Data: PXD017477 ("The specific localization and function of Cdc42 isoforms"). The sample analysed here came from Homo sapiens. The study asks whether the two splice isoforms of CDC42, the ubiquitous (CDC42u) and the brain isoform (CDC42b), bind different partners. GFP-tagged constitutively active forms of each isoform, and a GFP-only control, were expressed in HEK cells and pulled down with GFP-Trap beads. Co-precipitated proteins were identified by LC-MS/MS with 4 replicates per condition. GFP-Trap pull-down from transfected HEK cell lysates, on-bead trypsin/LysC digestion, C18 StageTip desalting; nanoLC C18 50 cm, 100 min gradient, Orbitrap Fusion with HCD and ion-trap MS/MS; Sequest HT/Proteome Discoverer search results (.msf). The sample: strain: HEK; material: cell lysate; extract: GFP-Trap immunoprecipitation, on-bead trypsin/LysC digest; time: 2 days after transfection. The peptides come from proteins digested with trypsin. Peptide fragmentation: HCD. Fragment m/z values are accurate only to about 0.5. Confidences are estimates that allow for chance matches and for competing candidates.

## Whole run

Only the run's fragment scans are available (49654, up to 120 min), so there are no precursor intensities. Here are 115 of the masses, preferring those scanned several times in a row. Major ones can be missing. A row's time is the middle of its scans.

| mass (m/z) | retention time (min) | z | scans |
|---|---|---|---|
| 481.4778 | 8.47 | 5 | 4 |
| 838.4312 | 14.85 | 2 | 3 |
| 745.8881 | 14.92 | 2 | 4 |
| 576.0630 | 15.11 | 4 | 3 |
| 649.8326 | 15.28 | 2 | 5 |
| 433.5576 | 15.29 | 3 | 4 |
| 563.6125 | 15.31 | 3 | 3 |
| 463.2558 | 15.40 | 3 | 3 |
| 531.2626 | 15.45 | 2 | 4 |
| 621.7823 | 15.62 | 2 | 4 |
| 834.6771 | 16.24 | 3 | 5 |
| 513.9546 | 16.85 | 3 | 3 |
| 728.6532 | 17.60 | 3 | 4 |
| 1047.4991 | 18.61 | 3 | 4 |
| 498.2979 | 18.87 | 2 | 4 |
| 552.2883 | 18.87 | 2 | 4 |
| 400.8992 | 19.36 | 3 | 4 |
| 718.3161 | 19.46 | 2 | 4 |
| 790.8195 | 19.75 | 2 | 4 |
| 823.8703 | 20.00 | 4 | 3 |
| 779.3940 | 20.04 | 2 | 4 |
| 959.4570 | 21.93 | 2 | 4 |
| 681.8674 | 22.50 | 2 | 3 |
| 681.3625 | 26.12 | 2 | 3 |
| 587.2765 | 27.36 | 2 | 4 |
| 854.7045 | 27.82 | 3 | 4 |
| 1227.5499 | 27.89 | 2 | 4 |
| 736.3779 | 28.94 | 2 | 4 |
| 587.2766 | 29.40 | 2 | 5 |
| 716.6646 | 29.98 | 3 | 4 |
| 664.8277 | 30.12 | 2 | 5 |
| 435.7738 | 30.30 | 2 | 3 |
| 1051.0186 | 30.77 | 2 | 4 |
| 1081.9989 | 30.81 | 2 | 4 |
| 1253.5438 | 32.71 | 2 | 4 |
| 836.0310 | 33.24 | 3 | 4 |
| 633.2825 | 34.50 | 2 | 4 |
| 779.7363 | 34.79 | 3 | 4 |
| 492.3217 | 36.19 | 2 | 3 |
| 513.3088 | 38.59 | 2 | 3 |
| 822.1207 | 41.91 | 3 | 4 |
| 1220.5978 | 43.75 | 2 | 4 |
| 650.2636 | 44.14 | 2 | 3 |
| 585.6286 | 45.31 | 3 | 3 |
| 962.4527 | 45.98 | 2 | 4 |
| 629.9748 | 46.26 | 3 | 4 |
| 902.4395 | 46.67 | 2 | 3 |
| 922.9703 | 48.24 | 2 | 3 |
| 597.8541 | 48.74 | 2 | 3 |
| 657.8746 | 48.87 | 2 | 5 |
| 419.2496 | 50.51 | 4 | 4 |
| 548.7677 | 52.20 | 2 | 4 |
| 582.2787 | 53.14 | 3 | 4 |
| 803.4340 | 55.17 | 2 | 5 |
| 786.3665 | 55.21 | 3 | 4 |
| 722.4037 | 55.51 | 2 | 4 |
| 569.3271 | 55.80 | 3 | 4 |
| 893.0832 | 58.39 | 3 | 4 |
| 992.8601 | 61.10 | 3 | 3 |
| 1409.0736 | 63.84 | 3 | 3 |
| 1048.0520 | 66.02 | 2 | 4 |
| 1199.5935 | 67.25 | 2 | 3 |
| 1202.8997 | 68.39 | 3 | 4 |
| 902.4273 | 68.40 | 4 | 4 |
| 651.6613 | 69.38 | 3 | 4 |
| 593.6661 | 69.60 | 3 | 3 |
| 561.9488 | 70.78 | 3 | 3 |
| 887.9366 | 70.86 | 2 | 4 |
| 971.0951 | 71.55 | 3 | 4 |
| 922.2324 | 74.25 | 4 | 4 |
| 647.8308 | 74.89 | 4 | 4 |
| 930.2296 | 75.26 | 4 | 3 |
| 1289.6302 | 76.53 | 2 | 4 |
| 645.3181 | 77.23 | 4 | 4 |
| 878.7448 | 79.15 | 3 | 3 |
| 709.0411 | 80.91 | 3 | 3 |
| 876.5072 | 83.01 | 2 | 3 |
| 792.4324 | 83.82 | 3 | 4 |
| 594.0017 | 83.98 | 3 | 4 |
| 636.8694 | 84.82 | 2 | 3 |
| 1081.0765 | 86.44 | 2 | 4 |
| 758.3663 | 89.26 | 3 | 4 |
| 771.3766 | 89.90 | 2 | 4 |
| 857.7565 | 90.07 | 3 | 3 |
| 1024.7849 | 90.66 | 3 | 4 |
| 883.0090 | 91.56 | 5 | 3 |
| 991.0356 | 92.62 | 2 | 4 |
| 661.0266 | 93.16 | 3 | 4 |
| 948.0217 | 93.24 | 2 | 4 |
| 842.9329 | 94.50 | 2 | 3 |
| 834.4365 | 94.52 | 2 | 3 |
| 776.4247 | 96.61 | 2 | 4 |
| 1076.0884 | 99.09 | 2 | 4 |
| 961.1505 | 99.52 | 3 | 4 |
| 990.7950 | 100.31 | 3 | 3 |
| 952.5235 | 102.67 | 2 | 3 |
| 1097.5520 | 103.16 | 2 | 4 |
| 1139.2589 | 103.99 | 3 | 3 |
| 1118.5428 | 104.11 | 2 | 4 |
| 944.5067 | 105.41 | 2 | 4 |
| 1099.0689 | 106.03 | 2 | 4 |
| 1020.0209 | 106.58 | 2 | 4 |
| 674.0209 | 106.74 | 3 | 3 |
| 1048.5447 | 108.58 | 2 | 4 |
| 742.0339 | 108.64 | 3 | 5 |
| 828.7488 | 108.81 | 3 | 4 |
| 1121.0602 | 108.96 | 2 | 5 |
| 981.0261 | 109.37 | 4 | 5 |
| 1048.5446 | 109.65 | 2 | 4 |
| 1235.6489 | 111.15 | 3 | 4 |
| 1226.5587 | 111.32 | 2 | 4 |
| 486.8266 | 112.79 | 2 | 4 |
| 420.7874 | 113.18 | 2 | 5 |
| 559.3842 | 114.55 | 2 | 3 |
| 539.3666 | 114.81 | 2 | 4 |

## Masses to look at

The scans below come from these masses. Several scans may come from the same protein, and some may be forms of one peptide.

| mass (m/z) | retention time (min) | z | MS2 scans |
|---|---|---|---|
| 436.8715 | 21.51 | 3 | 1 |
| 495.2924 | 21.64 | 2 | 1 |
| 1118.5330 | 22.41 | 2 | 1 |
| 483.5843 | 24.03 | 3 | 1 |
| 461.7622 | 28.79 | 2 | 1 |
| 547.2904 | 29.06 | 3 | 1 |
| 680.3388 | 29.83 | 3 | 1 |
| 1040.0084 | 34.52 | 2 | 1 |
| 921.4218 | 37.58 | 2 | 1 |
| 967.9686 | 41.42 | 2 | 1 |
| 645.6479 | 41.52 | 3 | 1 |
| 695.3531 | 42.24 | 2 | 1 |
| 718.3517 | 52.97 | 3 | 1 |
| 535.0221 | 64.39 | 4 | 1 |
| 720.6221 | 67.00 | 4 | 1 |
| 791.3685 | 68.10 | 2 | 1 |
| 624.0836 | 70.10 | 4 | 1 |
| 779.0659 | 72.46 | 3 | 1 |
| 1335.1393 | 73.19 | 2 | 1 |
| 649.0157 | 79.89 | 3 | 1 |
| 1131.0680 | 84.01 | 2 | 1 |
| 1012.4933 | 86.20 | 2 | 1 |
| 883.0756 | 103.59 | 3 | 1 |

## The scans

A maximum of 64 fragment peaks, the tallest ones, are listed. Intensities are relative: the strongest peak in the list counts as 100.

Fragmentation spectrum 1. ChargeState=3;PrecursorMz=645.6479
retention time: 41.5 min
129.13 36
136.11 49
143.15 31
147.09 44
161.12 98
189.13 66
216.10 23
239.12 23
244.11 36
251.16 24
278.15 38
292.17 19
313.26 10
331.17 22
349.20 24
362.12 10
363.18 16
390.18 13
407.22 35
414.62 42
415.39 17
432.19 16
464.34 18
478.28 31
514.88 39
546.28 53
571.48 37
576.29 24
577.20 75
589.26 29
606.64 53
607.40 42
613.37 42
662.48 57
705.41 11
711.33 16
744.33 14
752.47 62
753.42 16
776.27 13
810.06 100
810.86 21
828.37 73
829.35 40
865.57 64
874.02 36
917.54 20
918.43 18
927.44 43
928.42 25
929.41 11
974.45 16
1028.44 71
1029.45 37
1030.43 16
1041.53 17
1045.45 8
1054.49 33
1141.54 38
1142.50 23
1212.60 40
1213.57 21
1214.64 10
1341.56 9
Candidate: TSQDYQALTVHDNLAMK, 99%
Protein: Condensin complex subunit 3 (NCAPG, Q9BPX3)
Interpreted peaks:
147.09  y_1
278.15  y_2
349.20  y_3
576.29  y_5
828.37  y_7
927.44  y_8
464.34  y_8^2
1028.44  y_9
514.88  y_9^2
1141.54  y_10
571.48  y_10^2
1212.60  y_11
606.64  y_11^2
752.47  y_13^2
810.06  y_14^2
874.02  y_15^2
917.54  y_16^2
189.13  b_2
432.19  b_4
362.12  b_6^2
129.13  y_1-H2O
331.17  y_3-H2O
776.27  b_7-H2O
1341.56  b_12-H2O
161.12  a_2
136.11  imm Y
928.42  y_8 M+1
1029.45  y_9 M+1
1142.50  y_10 M+1
1213.57  y_11 M+1

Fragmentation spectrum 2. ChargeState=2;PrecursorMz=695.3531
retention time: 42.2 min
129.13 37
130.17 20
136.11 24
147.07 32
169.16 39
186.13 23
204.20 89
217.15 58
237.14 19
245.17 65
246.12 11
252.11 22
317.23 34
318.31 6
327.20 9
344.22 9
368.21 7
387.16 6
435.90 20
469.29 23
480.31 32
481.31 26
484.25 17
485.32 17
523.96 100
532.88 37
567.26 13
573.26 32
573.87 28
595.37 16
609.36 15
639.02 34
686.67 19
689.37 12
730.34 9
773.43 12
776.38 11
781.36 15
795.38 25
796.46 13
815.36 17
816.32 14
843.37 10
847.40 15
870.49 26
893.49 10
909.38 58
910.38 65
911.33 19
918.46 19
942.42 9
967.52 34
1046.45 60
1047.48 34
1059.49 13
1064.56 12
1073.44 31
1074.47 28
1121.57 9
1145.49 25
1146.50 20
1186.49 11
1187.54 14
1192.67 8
Candidate: LMVHNWEYLGK, 99%
Protein: V-type proton ATPase subunit H (ATP6V1H, Q9UI12)
Interpreted peaks:
147.07  y_1
204.20  y_2
317.23  y_3
480.31  y_4
609.36  y_5
795.38  y_6
909.38  y_7
1046.45  y_8
523.96  y_8^2
1145.49  y_9
573.26  y_9^2
639.02  y_10^2
245.17  b_2
344.22  b_3
595.37  b_5
781.36  b_6
910.38  b_7
1073.44  b_8
1186.49  b_9
129.13  y_1-H2O
186.13  y_2-H2O
217.15  a_2
567.26  a_5
136.11  imm Y
796.46  y_6 M+1
911.33  b_7 M+1
1047.48  y_8 M+1
1146.50  y_9 M+1

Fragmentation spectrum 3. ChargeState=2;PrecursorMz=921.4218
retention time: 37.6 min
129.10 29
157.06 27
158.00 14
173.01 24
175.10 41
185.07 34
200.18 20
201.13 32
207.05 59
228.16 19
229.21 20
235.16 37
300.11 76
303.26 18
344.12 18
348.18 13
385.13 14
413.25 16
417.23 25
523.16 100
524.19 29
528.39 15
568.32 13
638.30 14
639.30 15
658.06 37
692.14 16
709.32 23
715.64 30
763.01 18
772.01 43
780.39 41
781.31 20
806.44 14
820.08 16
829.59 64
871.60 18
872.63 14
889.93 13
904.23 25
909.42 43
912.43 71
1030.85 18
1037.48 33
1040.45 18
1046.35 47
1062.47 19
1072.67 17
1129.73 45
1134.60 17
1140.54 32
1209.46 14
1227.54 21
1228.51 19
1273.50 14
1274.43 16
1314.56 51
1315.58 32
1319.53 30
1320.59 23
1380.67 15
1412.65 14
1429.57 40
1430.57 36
Candidate: ALDLDSSCKEAADGYQR, 90%
Protein: Stress-induced-phosphoprotein 1 (STIP1, P31948)
Interpreted peaks:
175.10  y_1
303.26  y_2
523.16  y_4
638.30  y_5
709.32  y_6
780.39  y_7
909.42  y_8
1037.48  y_9
1140.54  y_10
1227.54  y_11
1314.56  y_12
658.06  y_12^2
1429.57  y_13
772.01  y_14^2
829.59  y_15^2
185.07  b_2
300.11  b_3
413.25  b_4
528.39  b_5
1062.47  b_10
1319.53  b_13
1209.46  y_11-H2O
1412.65  y_13-NH3
763.01  y_14-H2O^2
385.13  a_4
157.06  y_1-H2O or a_2
912.43  parent-H2O^2
524.19  y_4 M+1
781.31  y_7 M+1
1228.51  y_11 M+1
1315.58  y_12 M+1
1320.59  b_13 M+1
1430.57  y_13 M+1

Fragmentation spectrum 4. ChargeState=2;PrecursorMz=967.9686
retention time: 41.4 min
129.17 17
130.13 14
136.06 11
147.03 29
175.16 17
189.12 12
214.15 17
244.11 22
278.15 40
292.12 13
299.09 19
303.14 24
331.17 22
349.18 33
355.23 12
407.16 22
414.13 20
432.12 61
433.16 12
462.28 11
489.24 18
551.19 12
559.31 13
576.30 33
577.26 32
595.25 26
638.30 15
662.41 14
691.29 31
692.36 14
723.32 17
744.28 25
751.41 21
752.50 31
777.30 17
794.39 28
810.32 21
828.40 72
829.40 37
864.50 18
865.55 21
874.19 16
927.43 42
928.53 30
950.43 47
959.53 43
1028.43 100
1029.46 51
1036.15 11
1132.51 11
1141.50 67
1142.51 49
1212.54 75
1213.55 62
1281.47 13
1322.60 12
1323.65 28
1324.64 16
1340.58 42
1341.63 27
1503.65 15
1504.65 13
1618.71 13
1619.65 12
Same neutral mass as scan 1, in a different charge state and at about the same time. Recurring here: scan 1's y_5, y_7, y_8, y_9, y_10, y_11, y_13^2 and y_15^2.
Candidate: TSQDYQALTVHDNLAMK, 99%
Protein: Condensin complex subunit 3 (NCAPG, Q9BPX3)
Interpreted peaks:
147.03  y_1
278.15  y_2
349.18  y_3
462.28  y_4
576.30  y_5
691.29  y_6
828.40  y_7
927.43  y_8
1028.43  y_9
1141.50  y_10
1212.54  y_11
1340.58  y_12
1503.65  y_13
752.50  y_13^2
1618.71  y_14
874.19  y_15^2
189.12  b_2
432.12  b_4
595.25  b_5
723.32  b_6
794.39  b_7
331.17  y_3-H2O
559.31  y_5-NH3
1322.60  y_12-H2O
1323.65  y_12-NH3
299.09  b_3-H2O
414.13  b_4-H2O
777.30  b_7-NH3
810.32  y_7-H2O or y_14^2
136.06  imm Y
433.16  b_4 M+1
692.36  y_6 M+1
829.40  y_7 M+1
928.53  y_8 M+1
1029.46  y_9 M+1
1142.51  y_10 M+1
1213.55  y_11 M+1
1324.64  y_12-NH3 M+1
1341.63  y_12 M+1
1504.65  y_13 M+1
1619.65  y_14 M+1

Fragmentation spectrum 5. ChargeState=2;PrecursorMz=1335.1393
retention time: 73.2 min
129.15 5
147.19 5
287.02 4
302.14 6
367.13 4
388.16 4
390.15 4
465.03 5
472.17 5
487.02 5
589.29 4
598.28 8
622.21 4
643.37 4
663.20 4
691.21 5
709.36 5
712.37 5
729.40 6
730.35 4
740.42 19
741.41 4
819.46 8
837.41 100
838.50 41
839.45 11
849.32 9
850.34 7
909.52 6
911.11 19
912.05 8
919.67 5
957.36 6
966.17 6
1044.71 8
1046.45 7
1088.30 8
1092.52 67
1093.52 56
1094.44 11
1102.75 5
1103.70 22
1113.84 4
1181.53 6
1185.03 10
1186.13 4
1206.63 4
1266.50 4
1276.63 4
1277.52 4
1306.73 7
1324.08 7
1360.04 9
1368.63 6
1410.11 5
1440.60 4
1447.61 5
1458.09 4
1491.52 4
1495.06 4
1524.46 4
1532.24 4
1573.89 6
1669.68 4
Candidate: WDYPEGTPN(deam)GGSTTLPSAPPPASAGLK, 80% / anything else, 20%
Protein: Negative regulator of P-body association (NBDY, A0A0U1RRE5), if the peptide is right
Interpreted peaks:
147.19  y_1
388.16  y_4
643.37  y_7
740.42  y_8
837.41  y_9
1092.52  y_12
1306.73  y_14
911.11  y_20^2
1185.03  y_25^2
302.14  b_2
465.03  b_3
691.21  b_5
849.32  b_7
129.15  y_1-H2O
819.46  y_9-H2O
1447.61  b_14-NH3
663.20  a_5
741.41  y_8 M+1
838.50  y_9 M+1
1093.52  y_12 M+1

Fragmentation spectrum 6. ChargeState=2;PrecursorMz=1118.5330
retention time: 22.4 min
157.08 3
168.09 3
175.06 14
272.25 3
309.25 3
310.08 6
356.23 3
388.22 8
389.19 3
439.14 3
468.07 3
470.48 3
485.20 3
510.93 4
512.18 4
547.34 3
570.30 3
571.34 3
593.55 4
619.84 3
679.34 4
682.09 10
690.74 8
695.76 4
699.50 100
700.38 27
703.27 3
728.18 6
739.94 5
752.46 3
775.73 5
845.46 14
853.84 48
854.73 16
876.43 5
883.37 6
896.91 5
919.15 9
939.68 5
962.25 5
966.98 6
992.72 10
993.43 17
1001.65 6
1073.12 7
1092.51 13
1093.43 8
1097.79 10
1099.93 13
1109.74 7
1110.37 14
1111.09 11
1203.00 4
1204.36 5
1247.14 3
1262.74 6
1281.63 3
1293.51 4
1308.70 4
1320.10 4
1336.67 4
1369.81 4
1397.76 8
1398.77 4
Candidate: ASLEEPPDGPSAGQATGPGEGRR, 90%
Protein: Phosphatidylserine synthase 2 (PTDSS2, Q9BVG9)
Interpreted peaks:
175.06  y_1
388.22  y_3
728.18  y_7
1397.76  y_15
699.50  y_15^2
853.84  y_18^2
272.25  b_3
993.43  b_10
1336.67  b_14
157.08  y_1-H2O
883.37  y_9-NH3
512.18  b_5-H2O
1110.37  parent-NH3^2
389.19  y_3 M+1
1398.77  y_15 M+1

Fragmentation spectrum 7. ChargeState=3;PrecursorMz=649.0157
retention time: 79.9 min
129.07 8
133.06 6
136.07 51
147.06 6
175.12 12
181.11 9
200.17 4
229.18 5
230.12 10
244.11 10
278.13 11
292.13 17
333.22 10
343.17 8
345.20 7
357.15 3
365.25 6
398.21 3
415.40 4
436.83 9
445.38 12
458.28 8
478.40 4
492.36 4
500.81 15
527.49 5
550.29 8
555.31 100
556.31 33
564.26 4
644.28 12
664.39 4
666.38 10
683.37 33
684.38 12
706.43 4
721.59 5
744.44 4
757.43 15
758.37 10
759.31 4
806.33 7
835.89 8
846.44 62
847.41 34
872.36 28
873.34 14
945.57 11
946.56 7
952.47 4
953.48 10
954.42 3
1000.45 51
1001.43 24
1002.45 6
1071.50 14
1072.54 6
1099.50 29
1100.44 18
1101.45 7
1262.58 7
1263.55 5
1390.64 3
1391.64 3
Candidate: GALRDMLDQVYQPLAVR, 99%
Protein: Transport and Golgi organization protein 6 homolog (TANGO6, Q9C0B7)
Interpreted peaks:
175.12  y_1
345.20  y_3
458.28  y_4
230.12  y_4^2
555.31  y_5
278.13  y_5^2
683.37  y_6
846.44  y_7
945.57  y_8
129.07  b_2
398.21  b_4
644.28  b_6
757.43  b_7
872.36  b_8
436.83  b_8^2
1000.45  b_9
500.81  b_9^2
1099.50  b_10
550.29  b_10^2
1262.58  b_11
1390.64  b_12
744.44  b_13^2
666.38  y_6-NH3
1071.50  a_10
136.07  imm Y
556.31  y_5 M+1
684.38  y_6 M+1
847.41  y_7 M+1
873.34  b_8 M+1
946.56  y_8 M+1
1001.43  b_9 M+1
1100.44  b_10 M+1
1263.55  b_11 M+1

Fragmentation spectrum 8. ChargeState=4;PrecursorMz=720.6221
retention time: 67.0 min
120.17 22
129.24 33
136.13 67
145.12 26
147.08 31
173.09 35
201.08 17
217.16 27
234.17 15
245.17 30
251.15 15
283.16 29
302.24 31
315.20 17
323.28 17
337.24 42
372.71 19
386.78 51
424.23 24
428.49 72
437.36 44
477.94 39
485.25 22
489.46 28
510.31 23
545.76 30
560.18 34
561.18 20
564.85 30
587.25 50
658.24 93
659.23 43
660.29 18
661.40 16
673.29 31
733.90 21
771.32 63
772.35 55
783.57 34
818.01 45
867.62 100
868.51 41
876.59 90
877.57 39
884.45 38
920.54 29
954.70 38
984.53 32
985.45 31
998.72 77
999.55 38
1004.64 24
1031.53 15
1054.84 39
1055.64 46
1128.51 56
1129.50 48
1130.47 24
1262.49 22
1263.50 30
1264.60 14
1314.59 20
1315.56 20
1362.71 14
Candidate: NNHGHIVTVASAAGHVSVPFLLAYCSSK, 90%
Protein: Estradiol 17-beta-dehydrogenase 11 (HSD17B11, Q8NBQ5)
Interpreted peaks:
147.08  y_1
234.17  y_2
424.23  y_4
587.25  y_5
658.24  y_6
771.32  y_7
884.45  y_8
1031.53  y_9
1128.51  y_10
564.85  y_10^2
1314.59  y_12
954.70  y_19^2
560.18  b_5
673.29  b_6
337.24  b_6^2
386.78  b_7^2
437.36  b_8^2
733.90  b_15^2
783.57  b_16^2
876.59  b_18^2
998.72  b_20^2
217.16  y_2-NH3
818.01  b_17-H2O^2
201.08  a_2
1054.84  y_21^2 or b_21^2
120.17  imm F
136.13  imm Y
659.23  y_6 M+1
1129.50  y_10 M+1

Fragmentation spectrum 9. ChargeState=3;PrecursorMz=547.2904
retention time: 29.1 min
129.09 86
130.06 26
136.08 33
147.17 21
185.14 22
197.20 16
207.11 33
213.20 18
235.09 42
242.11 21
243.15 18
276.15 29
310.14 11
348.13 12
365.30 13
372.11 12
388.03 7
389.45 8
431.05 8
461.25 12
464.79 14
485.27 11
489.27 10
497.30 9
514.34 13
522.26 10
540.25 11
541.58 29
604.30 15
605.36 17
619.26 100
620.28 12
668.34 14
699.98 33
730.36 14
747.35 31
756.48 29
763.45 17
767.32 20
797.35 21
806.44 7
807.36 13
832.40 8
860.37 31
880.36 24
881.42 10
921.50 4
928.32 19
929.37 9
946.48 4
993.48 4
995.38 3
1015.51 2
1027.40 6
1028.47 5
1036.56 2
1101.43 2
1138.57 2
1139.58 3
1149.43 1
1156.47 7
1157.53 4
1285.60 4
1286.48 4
Candidate: KILEEVMEKETYK, 99%
Protein: Endoplasmic reticulum junction formation protein lunapark (LNPK, Q9C0E8)
Interpreted peaks:
147.17  y_1
310.14  y_2
540.25  y_4
668.34  y_5
797.35  y_6
928.32  y_7
464.79  y_7^2
1027.40  y_8
514.34  y_8^2
1156.47  y_9
1285.60  y_10
699.98  y_11^2
756.48  y_12^2
242.11  b_2
747.35  b_12^2
129.09  y_1-H2O
522.26  y_4-H2O
1139.58  y_9-NH3
136.08  imm Y
929.37  y_7 M+1
1157.53  y_9 M+1

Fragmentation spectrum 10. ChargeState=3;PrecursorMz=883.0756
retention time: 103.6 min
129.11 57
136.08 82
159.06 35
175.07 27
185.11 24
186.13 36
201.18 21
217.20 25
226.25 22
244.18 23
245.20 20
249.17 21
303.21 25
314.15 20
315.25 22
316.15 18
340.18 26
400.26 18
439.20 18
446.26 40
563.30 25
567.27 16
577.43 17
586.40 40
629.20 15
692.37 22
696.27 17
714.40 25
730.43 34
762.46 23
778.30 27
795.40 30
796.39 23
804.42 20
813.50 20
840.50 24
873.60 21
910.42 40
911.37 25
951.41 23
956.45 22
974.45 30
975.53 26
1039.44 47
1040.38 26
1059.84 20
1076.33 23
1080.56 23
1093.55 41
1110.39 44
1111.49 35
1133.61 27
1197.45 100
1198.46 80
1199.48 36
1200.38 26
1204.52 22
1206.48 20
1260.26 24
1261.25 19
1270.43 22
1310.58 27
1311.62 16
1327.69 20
Candidate: VNWQSYLQGQMISAEDCEFIQR picked at isotope +2, 85% / anything else, 15%
Protein: V-type proton ATPase subunit H (ATP6V1H, Q9UI12)
Interpreted peaks:
175.07  y_1
303.21  y_2
563.30  y_4
692.37  y_5
795.40  y_6
910.42  y_7
1039.44  y_8
1110.39  y_9
1197.45  y_10
1310.58  y_11
1059.84  y_18^2
400.26  b_3
778.30  b_6
1076.33  b_9
1204.52  b_10
186.13  a_2
136.08  imm Y
159.06  imm W
911.37  y_7 M+1
1040.38  y_8 M+1
1111.49  y_9 M+1
1198.46  y_10 M+1
1311.62  y_11 M+1

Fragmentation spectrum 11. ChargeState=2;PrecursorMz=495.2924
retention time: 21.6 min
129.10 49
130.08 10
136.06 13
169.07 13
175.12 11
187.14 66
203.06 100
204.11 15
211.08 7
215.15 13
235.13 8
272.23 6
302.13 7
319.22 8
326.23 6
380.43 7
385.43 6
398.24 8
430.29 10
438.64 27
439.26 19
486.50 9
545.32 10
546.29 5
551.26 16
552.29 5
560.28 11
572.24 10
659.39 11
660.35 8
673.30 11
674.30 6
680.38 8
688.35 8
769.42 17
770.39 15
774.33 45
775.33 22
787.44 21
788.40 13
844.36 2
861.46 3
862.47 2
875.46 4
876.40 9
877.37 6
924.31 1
Candidate: KNFGIKVPS, 99%
Protein: Mitochondrial dicarboxylate carrier (SLC25A10, Q9UBX3)
Interpreted peaks:
203.06  y_2
302.13  y_3
430.29  y_4
861.46  y_8
560.28  b_5
688.35  b_6
787.44  b_7
844.36  y_8-NH3
769.42  b_7-H2O
215.15  a_2
486.50  parent-H2O^2
788.40  b_7 M+1
862.47  y_8 M+1

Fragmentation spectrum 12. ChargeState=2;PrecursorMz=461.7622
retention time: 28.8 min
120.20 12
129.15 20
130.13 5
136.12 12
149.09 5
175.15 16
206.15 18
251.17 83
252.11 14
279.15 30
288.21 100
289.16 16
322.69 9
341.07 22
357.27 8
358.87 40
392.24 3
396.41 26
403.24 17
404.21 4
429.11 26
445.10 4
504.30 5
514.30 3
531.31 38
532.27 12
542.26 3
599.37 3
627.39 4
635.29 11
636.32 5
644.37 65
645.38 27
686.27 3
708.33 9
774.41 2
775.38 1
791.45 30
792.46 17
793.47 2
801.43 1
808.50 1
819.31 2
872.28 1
Candidate: MFLKDLR, 99%
Protein: Zinc finger CCCH-type antiviral protein 1-like (ZC3HAV1L, Q96H79)
Interpreted peaks:
175.15  y_1
288.21  y_2
403.24  y_3
531.31  y_4
644.37  y_5
322.69  y_5^2
791.45  y_6
396.41  y_6^2
279.15  b_2
392.24  b_3
635.29  b_5
514.30  y_4-NH3
627.39  y_5-NH3
774.41  y_6-NH3
251.17  a_2
120.20  imm F
404.21  y_3 M+1
532.27  y_4 M+1
636.32  b_5 M+1
645.38  y_5 M+1
792.46  y_6 M+1

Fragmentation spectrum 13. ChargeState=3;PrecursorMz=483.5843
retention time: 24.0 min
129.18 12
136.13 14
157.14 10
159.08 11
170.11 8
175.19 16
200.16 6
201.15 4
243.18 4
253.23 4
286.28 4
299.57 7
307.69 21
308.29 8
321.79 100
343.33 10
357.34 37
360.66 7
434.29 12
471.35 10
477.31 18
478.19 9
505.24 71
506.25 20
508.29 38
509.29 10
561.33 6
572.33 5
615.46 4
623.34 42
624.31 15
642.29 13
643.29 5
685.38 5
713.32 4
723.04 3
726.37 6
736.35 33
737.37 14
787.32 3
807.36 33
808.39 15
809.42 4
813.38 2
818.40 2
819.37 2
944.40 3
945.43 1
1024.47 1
Candidate: RNYAHALDGLYR, 99%
Protein: Mitochondrial dicarboxylate carrier (SLC25A10, Q9UBX3)
Interpreted peaks:
175.19  y_1
508.29  y_4
623.34  y_5
736.35  y_6
807.36  y_7
944.40  y_8
505.24  b_4
642.29  b_5
321.79  b_5^2
713.32  b_6
357.34  b_6^2
471.35  b_8^2
157.14  y_1-H2O
129.18  a_1
243.18  a_2
434.29  b_3 or y_3-NH3
506.25  b_4 M+1
509.29  y_4 M+1
643.29  b_5 M+1
737.37  y_6 M+1
808.39  y_7 M+1
945.43  y_8 M+1

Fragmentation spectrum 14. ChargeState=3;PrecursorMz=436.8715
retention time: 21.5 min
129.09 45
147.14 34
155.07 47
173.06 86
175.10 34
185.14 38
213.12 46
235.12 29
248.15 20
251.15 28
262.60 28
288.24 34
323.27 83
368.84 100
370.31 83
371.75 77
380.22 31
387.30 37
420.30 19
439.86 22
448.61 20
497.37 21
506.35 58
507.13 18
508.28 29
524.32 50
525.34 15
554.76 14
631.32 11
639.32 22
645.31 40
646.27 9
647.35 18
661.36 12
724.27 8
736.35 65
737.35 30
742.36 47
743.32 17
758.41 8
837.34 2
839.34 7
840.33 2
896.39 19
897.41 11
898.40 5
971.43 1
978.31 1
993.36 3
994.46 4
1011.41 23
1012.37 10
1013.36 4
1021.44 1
Candidate: EAPDGCPDHVLR, 90%
Protein: Neurochondrin (NCDN, Q9UBB6)
Interpreted peaks:
175.10  y_1
288.24  y_2
387.30  y_3
524.32  y_4
639.32  y_5
736.35  y_6
368.84  y_6^2
839.34  y_7
420.30  y_7^2
896.39  y_8
448.61  y_8^2
1011.41  y_9
554.76  y_10^2
1021.44  b_10
439.86  y_8-H2O^2
994.46  y_9-NH3
497.37  y_9-H2O^2
173.06  a_2
506.35  y_9^2 or y_4-H2O
525.34  y_4 M+1
737.35  y_6 M+1
840.33  y_7 M+1
897.41  y_8 M+1
1012.37  y_9 M+1

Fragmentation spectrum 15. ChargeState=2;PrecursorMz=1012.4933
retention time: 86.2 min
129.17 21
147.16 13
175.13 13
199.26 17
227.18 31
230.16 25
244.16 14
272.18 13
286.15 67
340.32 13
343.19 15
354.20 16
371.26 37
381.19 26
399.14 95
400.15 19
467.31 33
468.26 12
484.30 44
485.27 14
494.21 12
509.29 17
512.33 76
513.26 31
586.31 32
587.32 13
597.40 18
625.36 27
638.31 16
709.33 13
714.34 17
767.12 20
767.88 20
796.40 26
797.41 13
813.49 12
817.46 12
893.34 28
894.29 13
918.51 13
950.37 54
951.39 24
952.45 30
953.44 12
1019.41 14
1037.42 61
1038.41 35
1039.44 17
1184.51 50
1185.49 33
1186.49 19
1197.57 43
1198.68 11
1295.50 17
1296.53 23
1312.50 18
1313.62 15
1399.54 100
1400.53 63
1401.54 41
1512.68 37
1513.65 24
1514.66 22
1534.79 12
Candidate: LGDLLISQFSGPSAEQMCK, 90%
Protein: Rho guanine nucleotide exchange factor 2 (ARHGEF2, Q92974)
Interpreted peaks:
147.16  y_1
509.29  y_4
638.31  y_5
709.33  y_6
796.40  y_7
893.34  y_8
950.37  y_9
1037.42  y_10
1184.51  y_11
1312.50  y_12
1399.54  y_13
1512.68  y_14
813.49  y_15^2
286.15  b_3
399.14  b_4
512.33  b_5
625.36  b_6
129.17  y_1-H2O
1019.41  y_10-H2O
1295.50  y_12-NH3
918.51  y_17-H2O^2
494.21  b_5-H2O
371.26  a_4
484.30  a_5
597.40  a_6
381.19  y_3 or b_4-H2O
400.15  b_4 M+1
513.26  b_5 M+1
797.41  y_7 M+1
894.29  y_8 M+1
951.39  y_9 M+1
1038.41  y_10 M+1
1185.49  y_11 M+1
1313.62  y_12 M+1
1400.53  y_13 M+1
1513.65  y_14 M+1

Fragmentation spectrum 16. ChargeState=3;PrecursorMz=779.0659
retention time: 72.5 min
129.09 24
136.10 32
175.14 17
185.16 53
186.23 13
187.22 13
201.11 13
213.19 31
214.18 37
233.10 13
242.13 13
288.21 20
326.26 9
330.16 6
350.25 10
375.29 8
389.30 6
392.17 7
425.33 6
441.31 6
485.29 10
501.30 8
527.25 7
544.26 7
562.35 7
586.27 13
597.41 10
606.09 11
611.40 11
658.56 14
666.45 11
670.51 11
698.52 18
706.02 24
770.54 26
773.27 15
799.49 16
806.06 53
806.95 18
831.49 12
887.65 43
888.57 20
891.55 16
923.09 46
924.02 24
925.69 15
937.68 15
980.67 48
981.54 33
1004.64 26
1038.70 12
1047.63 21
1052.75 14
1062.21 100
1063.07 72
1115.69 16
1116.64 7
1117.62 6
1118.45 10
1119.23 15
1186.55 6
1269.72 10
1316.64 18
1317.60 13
Candidate: VLYDAYAEAELGQGRQPLRW, 99%
Protein: Mitochondrial ribosome-associated GTPase 2 (MTG2, Q9H4K7)
Interpreted peaks:
350.25  y_5^2
606.09  y_10^2
670.51  y_11^2
706.02  y_12^2
770.54  y_13^2
806.06  y_14^2
887.65  y_15^2
923.09  y_16^2
980.67  y_17^2
1062.21  y_18^2
1118.45  y_19^2
213.19  b_2
562.35  b_5
441.31  y_11-H2O^3
544.26  b_5-H2O
185.16  a_2
773.27  parent-H2O^3
136.10  imm Y

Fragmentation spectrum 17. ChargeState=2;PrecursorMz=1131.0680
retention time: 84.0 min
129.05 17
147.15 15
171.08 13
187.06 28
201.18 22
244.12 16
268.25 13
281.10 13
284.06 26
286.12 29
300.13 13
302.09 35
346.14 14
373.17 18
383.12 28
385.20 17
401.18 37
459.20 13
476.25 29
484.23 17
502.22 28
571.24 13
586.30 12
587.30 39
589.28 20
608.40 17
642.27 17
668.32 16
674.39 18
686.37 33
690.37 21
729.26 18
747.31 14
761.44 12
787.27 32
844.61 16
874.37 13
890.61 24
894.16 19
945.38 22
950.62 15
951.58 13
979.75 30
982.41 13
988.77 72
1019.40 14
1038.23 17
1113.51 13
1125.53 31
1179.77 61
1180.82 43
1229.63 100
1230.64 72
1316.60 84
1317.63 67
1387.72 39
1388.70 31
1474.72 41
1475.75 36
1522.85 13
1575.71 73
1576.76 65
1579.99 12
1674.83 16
Candidate: GEVPCTVTSASPLEEATLSELK, 90%
Protein: ATP synthase peripheral stalk subunit OSCP, mitochondrial (ATP5PO, P48047)
Interpreted peaks:
147.15  y_1
476.25  y_4
589.28  y_5
690.37  y_6
761.44  y_7
890.61  y_8
1019.40  y_9
1229.63  y_11
1316.60  y_12
1387.72  y_13
1474.72  y_14
1575.71  y_15
1674.83  y_16
988.77  y_19^2
1038.23  y_20^2
187.06  b_2
286.12  b_3
383.12  b_4
587.30  b_6
686.37  b_7
787.27  b_8
874.37  b_9
945.38  b_10
129.05  y_1-H2O
459.20  y_4-NH3
571.24  y_5-H2O
268.25  b_3-H2O
668.32  b_7-H2O
1230.64  y_11 M+1
1317.63  y_12 M+1
1388.70  y_13 M+1
1475.75  y_14 M+1
1576.76  y_15 M+1

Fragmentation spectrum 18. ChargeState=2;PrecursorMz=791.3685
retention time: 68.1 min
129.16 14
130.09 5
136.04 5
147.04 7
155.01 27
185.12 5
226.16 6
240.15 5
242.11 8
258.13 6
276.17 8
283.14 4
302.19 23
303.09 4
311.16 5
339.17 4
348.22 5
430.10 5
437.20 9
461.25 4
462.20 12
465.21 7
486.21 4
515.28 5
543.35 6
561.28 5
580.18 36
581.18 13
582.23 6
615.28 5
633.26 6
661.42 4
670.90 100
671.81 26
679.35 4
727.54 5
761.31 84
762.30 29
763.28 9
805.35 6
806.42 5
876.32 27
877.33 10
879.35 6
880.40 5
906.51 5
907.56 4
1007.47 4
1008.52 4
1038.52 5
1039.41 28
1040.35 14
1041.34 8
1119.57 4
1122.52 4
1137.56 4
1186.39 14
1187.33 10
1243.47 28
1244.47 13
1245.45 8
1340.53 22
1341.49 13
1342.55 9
Candidate: AGLPGFYDPCVGEEK, 90%
Protein: DnaJ homolog subfamily C member 11 (DNAJC11, Q9NVH1)
Interpreted peaks:
147.04  y_1
276.17  y_2
462.20  y_4
561.28  y_5
761.31  y_7
876.32  y_8
1039.41  y_9
1186.39  y_10
1243.47  y_11
1340.53  y_12
670.90  y_12^2
727.54  y_13^2
242.11  b_3
339.17  b_4
543.35  b_6
258.13  y_2-H2O
311.16  a_4
515.28  a_6
129.16  b_2 or y_1-H2O
136.04  imm Y
762.30  y_7 M+1
877.33  y_8 M+1
1040.35  y_9 M+1
1187.33  y_10 M+1
1244.47  y_11 M+1
1341.49  y_12 M+1

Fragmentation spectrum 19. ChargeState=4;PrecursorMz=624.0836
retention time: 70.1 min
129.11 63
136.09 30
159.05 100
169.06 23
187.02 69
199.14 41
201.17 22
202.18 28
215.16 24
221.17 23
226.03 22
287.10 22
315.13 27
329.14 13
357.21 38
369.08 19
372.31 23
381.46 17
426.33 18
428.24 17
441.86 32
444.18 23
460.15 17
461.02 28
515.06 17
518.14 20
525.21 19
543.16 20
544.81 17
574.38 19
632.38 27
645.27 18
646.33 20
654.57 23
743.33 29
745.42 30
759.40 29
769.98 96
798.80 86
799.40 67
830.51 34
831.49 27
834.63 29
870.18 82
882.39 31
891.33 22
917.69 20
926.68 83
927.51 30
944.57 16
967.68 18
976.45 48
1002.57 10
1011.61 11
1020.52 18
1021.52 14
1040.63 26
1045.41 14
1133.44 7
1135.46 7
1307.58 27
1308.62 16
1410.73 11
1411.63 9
Candidate: VSGGLEVLAEKCPNLTHLNLSGNK, 90%
Protein: Acidic leucine-rich nuclear phosphoprotein 32 family member A (ANP32A, P39687)
Interpreted peaks:
518.14  y_5
632.38  y_6
745.42  y_7
882.39  y_8
441.86  y_8^2
1307.58  y_12
654.57  y_12^2
1410.73  y_13
834.63  y_15^2
870.18  y_16^2
926.68  y_17^2
976.45  y_18^2
1040.63  y_19^2
798.80  y_23^3
187.02  b_2
543.16  b_6
1045.41  b_20^2
129.11  y_1-H2O
169.06  b_2-H2O
226.03  b_3-H2O
525.21  b_6-H2O
159.05  a_2
769.98  y_14^2 or y_22^3
1308.62  y_12 M+1
1411.63  y_13 M+1

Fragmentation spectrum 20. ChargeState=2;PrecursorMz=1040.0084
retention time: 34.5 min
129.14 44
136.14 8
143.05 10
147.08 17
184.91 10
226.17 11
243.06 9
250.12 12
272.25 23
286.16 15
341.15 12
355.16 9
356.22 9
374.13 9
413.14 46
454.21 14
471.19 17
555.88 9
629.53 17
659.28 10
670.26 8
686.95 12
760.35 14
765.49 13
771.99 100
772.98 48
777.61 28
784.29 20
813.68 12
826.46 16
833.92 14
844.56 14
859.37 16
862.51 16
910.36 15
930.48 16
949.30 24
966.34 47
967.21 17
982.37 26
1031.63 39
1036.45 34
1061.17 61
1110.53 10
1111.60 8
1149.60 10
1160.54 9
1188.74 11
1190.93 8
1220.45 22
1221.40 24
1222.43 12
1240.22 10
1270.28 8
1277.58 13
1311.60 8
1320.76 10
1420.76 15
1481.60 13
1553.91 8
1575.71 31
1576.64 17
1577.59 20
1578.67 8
Candidate: KNLDSTTVAIHDEEIYCK, 90%
Protein: Cysteine and glycine-rich protein 2 (CSRP2, Q16527)
Interpreted peaks:
147.08  y_1
250.12  y_2
413.14  y_3
784.29  y_6
1036.45  y_8
1149.60  y_9
1220.45  y_10
1420.76  y_12
862.51  y_15^2
243.06  b_2
356.22  b_3
471.19  b_4
659.28  b_6
760.35  b_7
859.37  b_8
930.48  b_9
1553.91  b_14
833.92  b_15^2
129.14  y_1-H2O
226.17  b_2-NH3
454.21  b_4-NH3
1277.58  b_12-H2O
136.14  imm Y

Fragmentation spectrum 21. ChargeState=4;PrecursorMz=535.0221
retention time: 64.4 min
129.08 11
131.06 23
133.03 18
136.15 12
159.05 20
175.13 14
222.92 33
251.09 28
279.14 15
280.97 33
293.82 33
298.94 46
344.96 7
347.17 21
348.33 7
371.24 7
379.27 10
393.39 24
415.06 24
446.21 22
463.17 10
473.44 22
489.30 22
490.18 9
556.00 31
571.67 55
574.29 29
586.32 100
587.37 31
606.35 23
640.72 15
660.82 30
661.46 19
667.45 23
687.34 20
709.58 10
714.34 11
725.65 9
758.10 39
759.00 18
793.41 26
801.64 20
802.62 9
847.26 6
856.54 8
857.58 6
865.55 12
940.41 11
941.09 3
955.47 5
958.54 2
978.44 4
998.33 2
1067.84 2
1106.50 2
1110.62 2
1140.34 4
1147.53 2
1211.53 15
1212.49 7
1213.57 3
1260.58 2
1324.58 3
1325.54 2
Candidate: KNQHLASFPGWLAMAHLSE, 90%
Protein: Isoform 3 of FYVE and coiled-coil domain-containing protein 1 (FYCO1, Q9BQS8-3)
Interpreted peaks:
556.00  y_5
687.34  y_6
758.10  y_7
1211.53  y_11
606.35  y_11^2
371.24  b_3
725.65  b_13^2
714.34  y_13-H2O^2
159.05  imm W
1212.49  y_11 M+1

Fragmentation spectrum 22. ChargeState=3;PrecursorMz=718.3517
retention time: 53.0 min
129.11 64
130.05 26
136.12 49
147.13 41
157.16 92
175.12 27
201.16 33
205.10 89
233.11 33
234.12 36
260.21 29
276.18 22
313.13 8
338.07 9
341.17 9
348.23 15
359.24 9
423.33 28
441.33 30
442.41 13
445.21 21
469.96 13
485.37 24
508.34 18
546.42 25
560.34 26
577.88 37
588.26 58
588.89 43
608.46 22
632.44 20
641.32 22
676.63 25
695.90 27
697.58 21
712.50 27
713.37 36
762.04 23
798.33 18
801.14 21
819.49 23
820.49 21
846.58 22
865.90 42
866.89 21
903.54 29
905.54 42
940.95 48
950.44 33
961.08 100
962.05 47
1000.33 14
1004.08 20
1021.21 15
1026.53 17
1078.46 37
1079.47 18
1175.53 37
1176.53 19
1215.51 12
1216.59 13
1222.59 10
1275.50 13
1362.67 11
Candidate: TMDDKTVFHEEFIHYLK, 99%
Protein: Condensin complex subunit 3 (NCAPG, Q9BPX3)
Interpreted peaks:
147.13  y_1
260.21  y_2
423.33  y_3
560.34  y_4
820.49  y_6
1078.46  y_8
1215.51  y_9
608.46  y_9^2
1362.67  y_10
903.54  y_14^2
961.08  y_15^2
641.32  y_15^3
1026.53  y_16^2
233.11  b_2
348.23  b_3
469.96  b_8^2
359.24  b_9^3
865.90  b_14^2
577.88  b_14^3
1004.08  b_16^2
129.11  y_1-H2O
205.10  a_2
445.21  b_4-H2O or b_11^3
712.50  parent-H2O^3
136.12  imm Y
1079.47  y_8 M+1

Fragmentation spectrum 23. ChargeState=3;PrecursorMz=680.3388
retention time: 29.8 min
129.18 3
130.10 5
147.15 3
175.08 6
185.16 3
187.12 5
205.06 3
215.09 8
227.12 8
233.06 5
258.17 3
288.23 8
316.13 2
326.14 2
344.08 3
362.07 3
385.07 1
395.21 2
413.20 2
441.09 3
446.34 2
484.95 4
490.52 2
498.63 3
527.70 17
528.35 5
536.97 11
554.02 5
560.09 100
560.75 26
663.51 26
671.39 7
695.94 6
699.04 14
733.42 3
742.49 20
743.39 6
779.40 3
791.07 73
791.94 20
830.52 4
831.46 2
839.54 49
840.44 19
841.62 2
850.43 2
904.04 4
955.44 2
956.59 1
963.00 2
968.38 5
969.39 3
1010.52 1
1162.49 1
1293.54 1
Candidate: ECEPPSAGAAVTARPGQEIR, 90%
Protein: Endoplasmic reticulum junction formation protein lunapark (LNPK, Q9C0E8)
Interpreted peaks:
175.08  y_1
288.23  y_2
663.51  y_13^2
699.04  y_14^2
742.49  y_15^2
791.07  y_16^2
527.70  y_16^3
839.54  y_17^2
560.09  y_17^3
904.04  y_18^2
955.44  y_19^2
233.06  b_2
362.07  b_3
733.42  y_15-H2O^2
830.52  y_17-H2O^2
215.09  b_2-H2O
344.08  b_3-H2O
441.09  b_4-H2O
205.06  a_2

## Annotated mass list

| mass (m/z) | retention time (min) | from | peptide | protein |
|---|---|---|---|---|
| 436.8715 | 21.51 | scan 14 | EAPDGCPDHVLR | NCDN |
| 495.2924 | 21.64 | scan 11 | KNFGIKVPS | SLC25A10 |
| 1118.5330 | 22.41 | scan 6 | ASLEEPPDGPSAGQATGPGEGRR | PTDSS2 |
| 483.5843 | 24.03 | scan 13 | RNYAHALDGLYR | SLC25A10 |
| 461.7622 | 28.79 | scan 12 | MFLKDLR | ZC3HAV1L |
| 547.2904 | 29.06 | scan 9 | KILEEVMEKETYK | LNPK |
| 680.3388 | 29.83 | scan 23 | ECEPPSAGAAVTARPGQEIR | LNPK |
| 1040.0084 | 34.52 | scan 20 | KNLDSTTVAIHDEEIYCK | CSRP2 |
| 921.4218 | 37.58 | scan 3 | ALDLDSSCKEAADGYQR | STIP1 |
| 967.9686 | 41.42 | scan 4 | TSQDYQALTVHDNLAMK | NCAPG |
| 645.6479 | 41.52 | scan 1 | TSQDYQALTVHDNLAMK | NCAPG |
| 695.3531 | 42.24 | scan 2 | LMVHNWEYLGK | ATP6V1H |
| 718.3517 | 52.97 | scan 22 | TMDDKTVFHEEFIHYLK | NCAPG |
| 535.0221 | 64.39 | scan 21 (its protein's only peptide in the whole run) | KNQHLASFPGWLAMAHLSE | FYCO1 (rests on one peptide) |
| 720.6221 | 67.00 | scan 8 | NNHGHIVTVASAAGHVSVPFLLAYCSSK | HSD17B11 |
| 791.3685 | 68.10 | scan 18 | AGLPGFYDPCVGEEK | DNAJC11 |
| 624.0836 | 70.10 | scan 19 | VSGGLEVLAEKCPNLTHLNLSGNK | ANP32A |
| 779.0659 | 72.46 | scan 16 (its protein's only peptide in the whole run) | VLYDAYAEAELGQGRQPLRW | MTG2 (rests on one peptide) |
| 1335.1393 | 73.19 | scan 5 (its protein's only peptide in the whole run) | WDYPEGTPN(deam)GGSTTLPSAPPPASAGLK (uncertain) | NBDY, if the peptide is right (rests on one peptide) |
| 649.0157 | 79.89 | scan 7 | GALRDMLDQVYQPLAVR | TANGO6 |
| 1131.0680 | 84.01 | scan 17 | GEVPCTVTSASPLEEATLSELK | ATP5PO |
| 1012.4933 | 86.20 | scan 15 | LGDLLISQFSGPSAEQMCK | ARHGEF2 |
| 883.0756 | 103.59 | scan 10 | VNWQSYLQGQMISAEDCEFIQR picked at isotope +2 | ATP6V1H |

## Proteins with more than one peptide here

- Scans 1, 4 and 22: 2 peptides of Condensin complex subunit 3 (NCAPG, Q9BPX3). These scans cover residues 37-53 and 817-833 of its 1015 residues.
- Scans 2 and 10: 2 peptides of V-type proton ATPase subunit H (ATP6V1H, Q9UI12). These scans cover residues 31-52 and 459-469 of its 483 residues.
- Scans 9 and 23: 2 peptides of Endoplasmic reticulum junction formation protein lunapark (LNPK, Q9C0E8). These scans cover residues 118-130 and 148-167 of its 428 residues.
- Scans 11 and 13: 2 peptides of Mitochondrial dicarboxylate carrier (SLC25A10, Q9UBX3). These scans cover residues 139-150 and 279-287 of its 287 residues.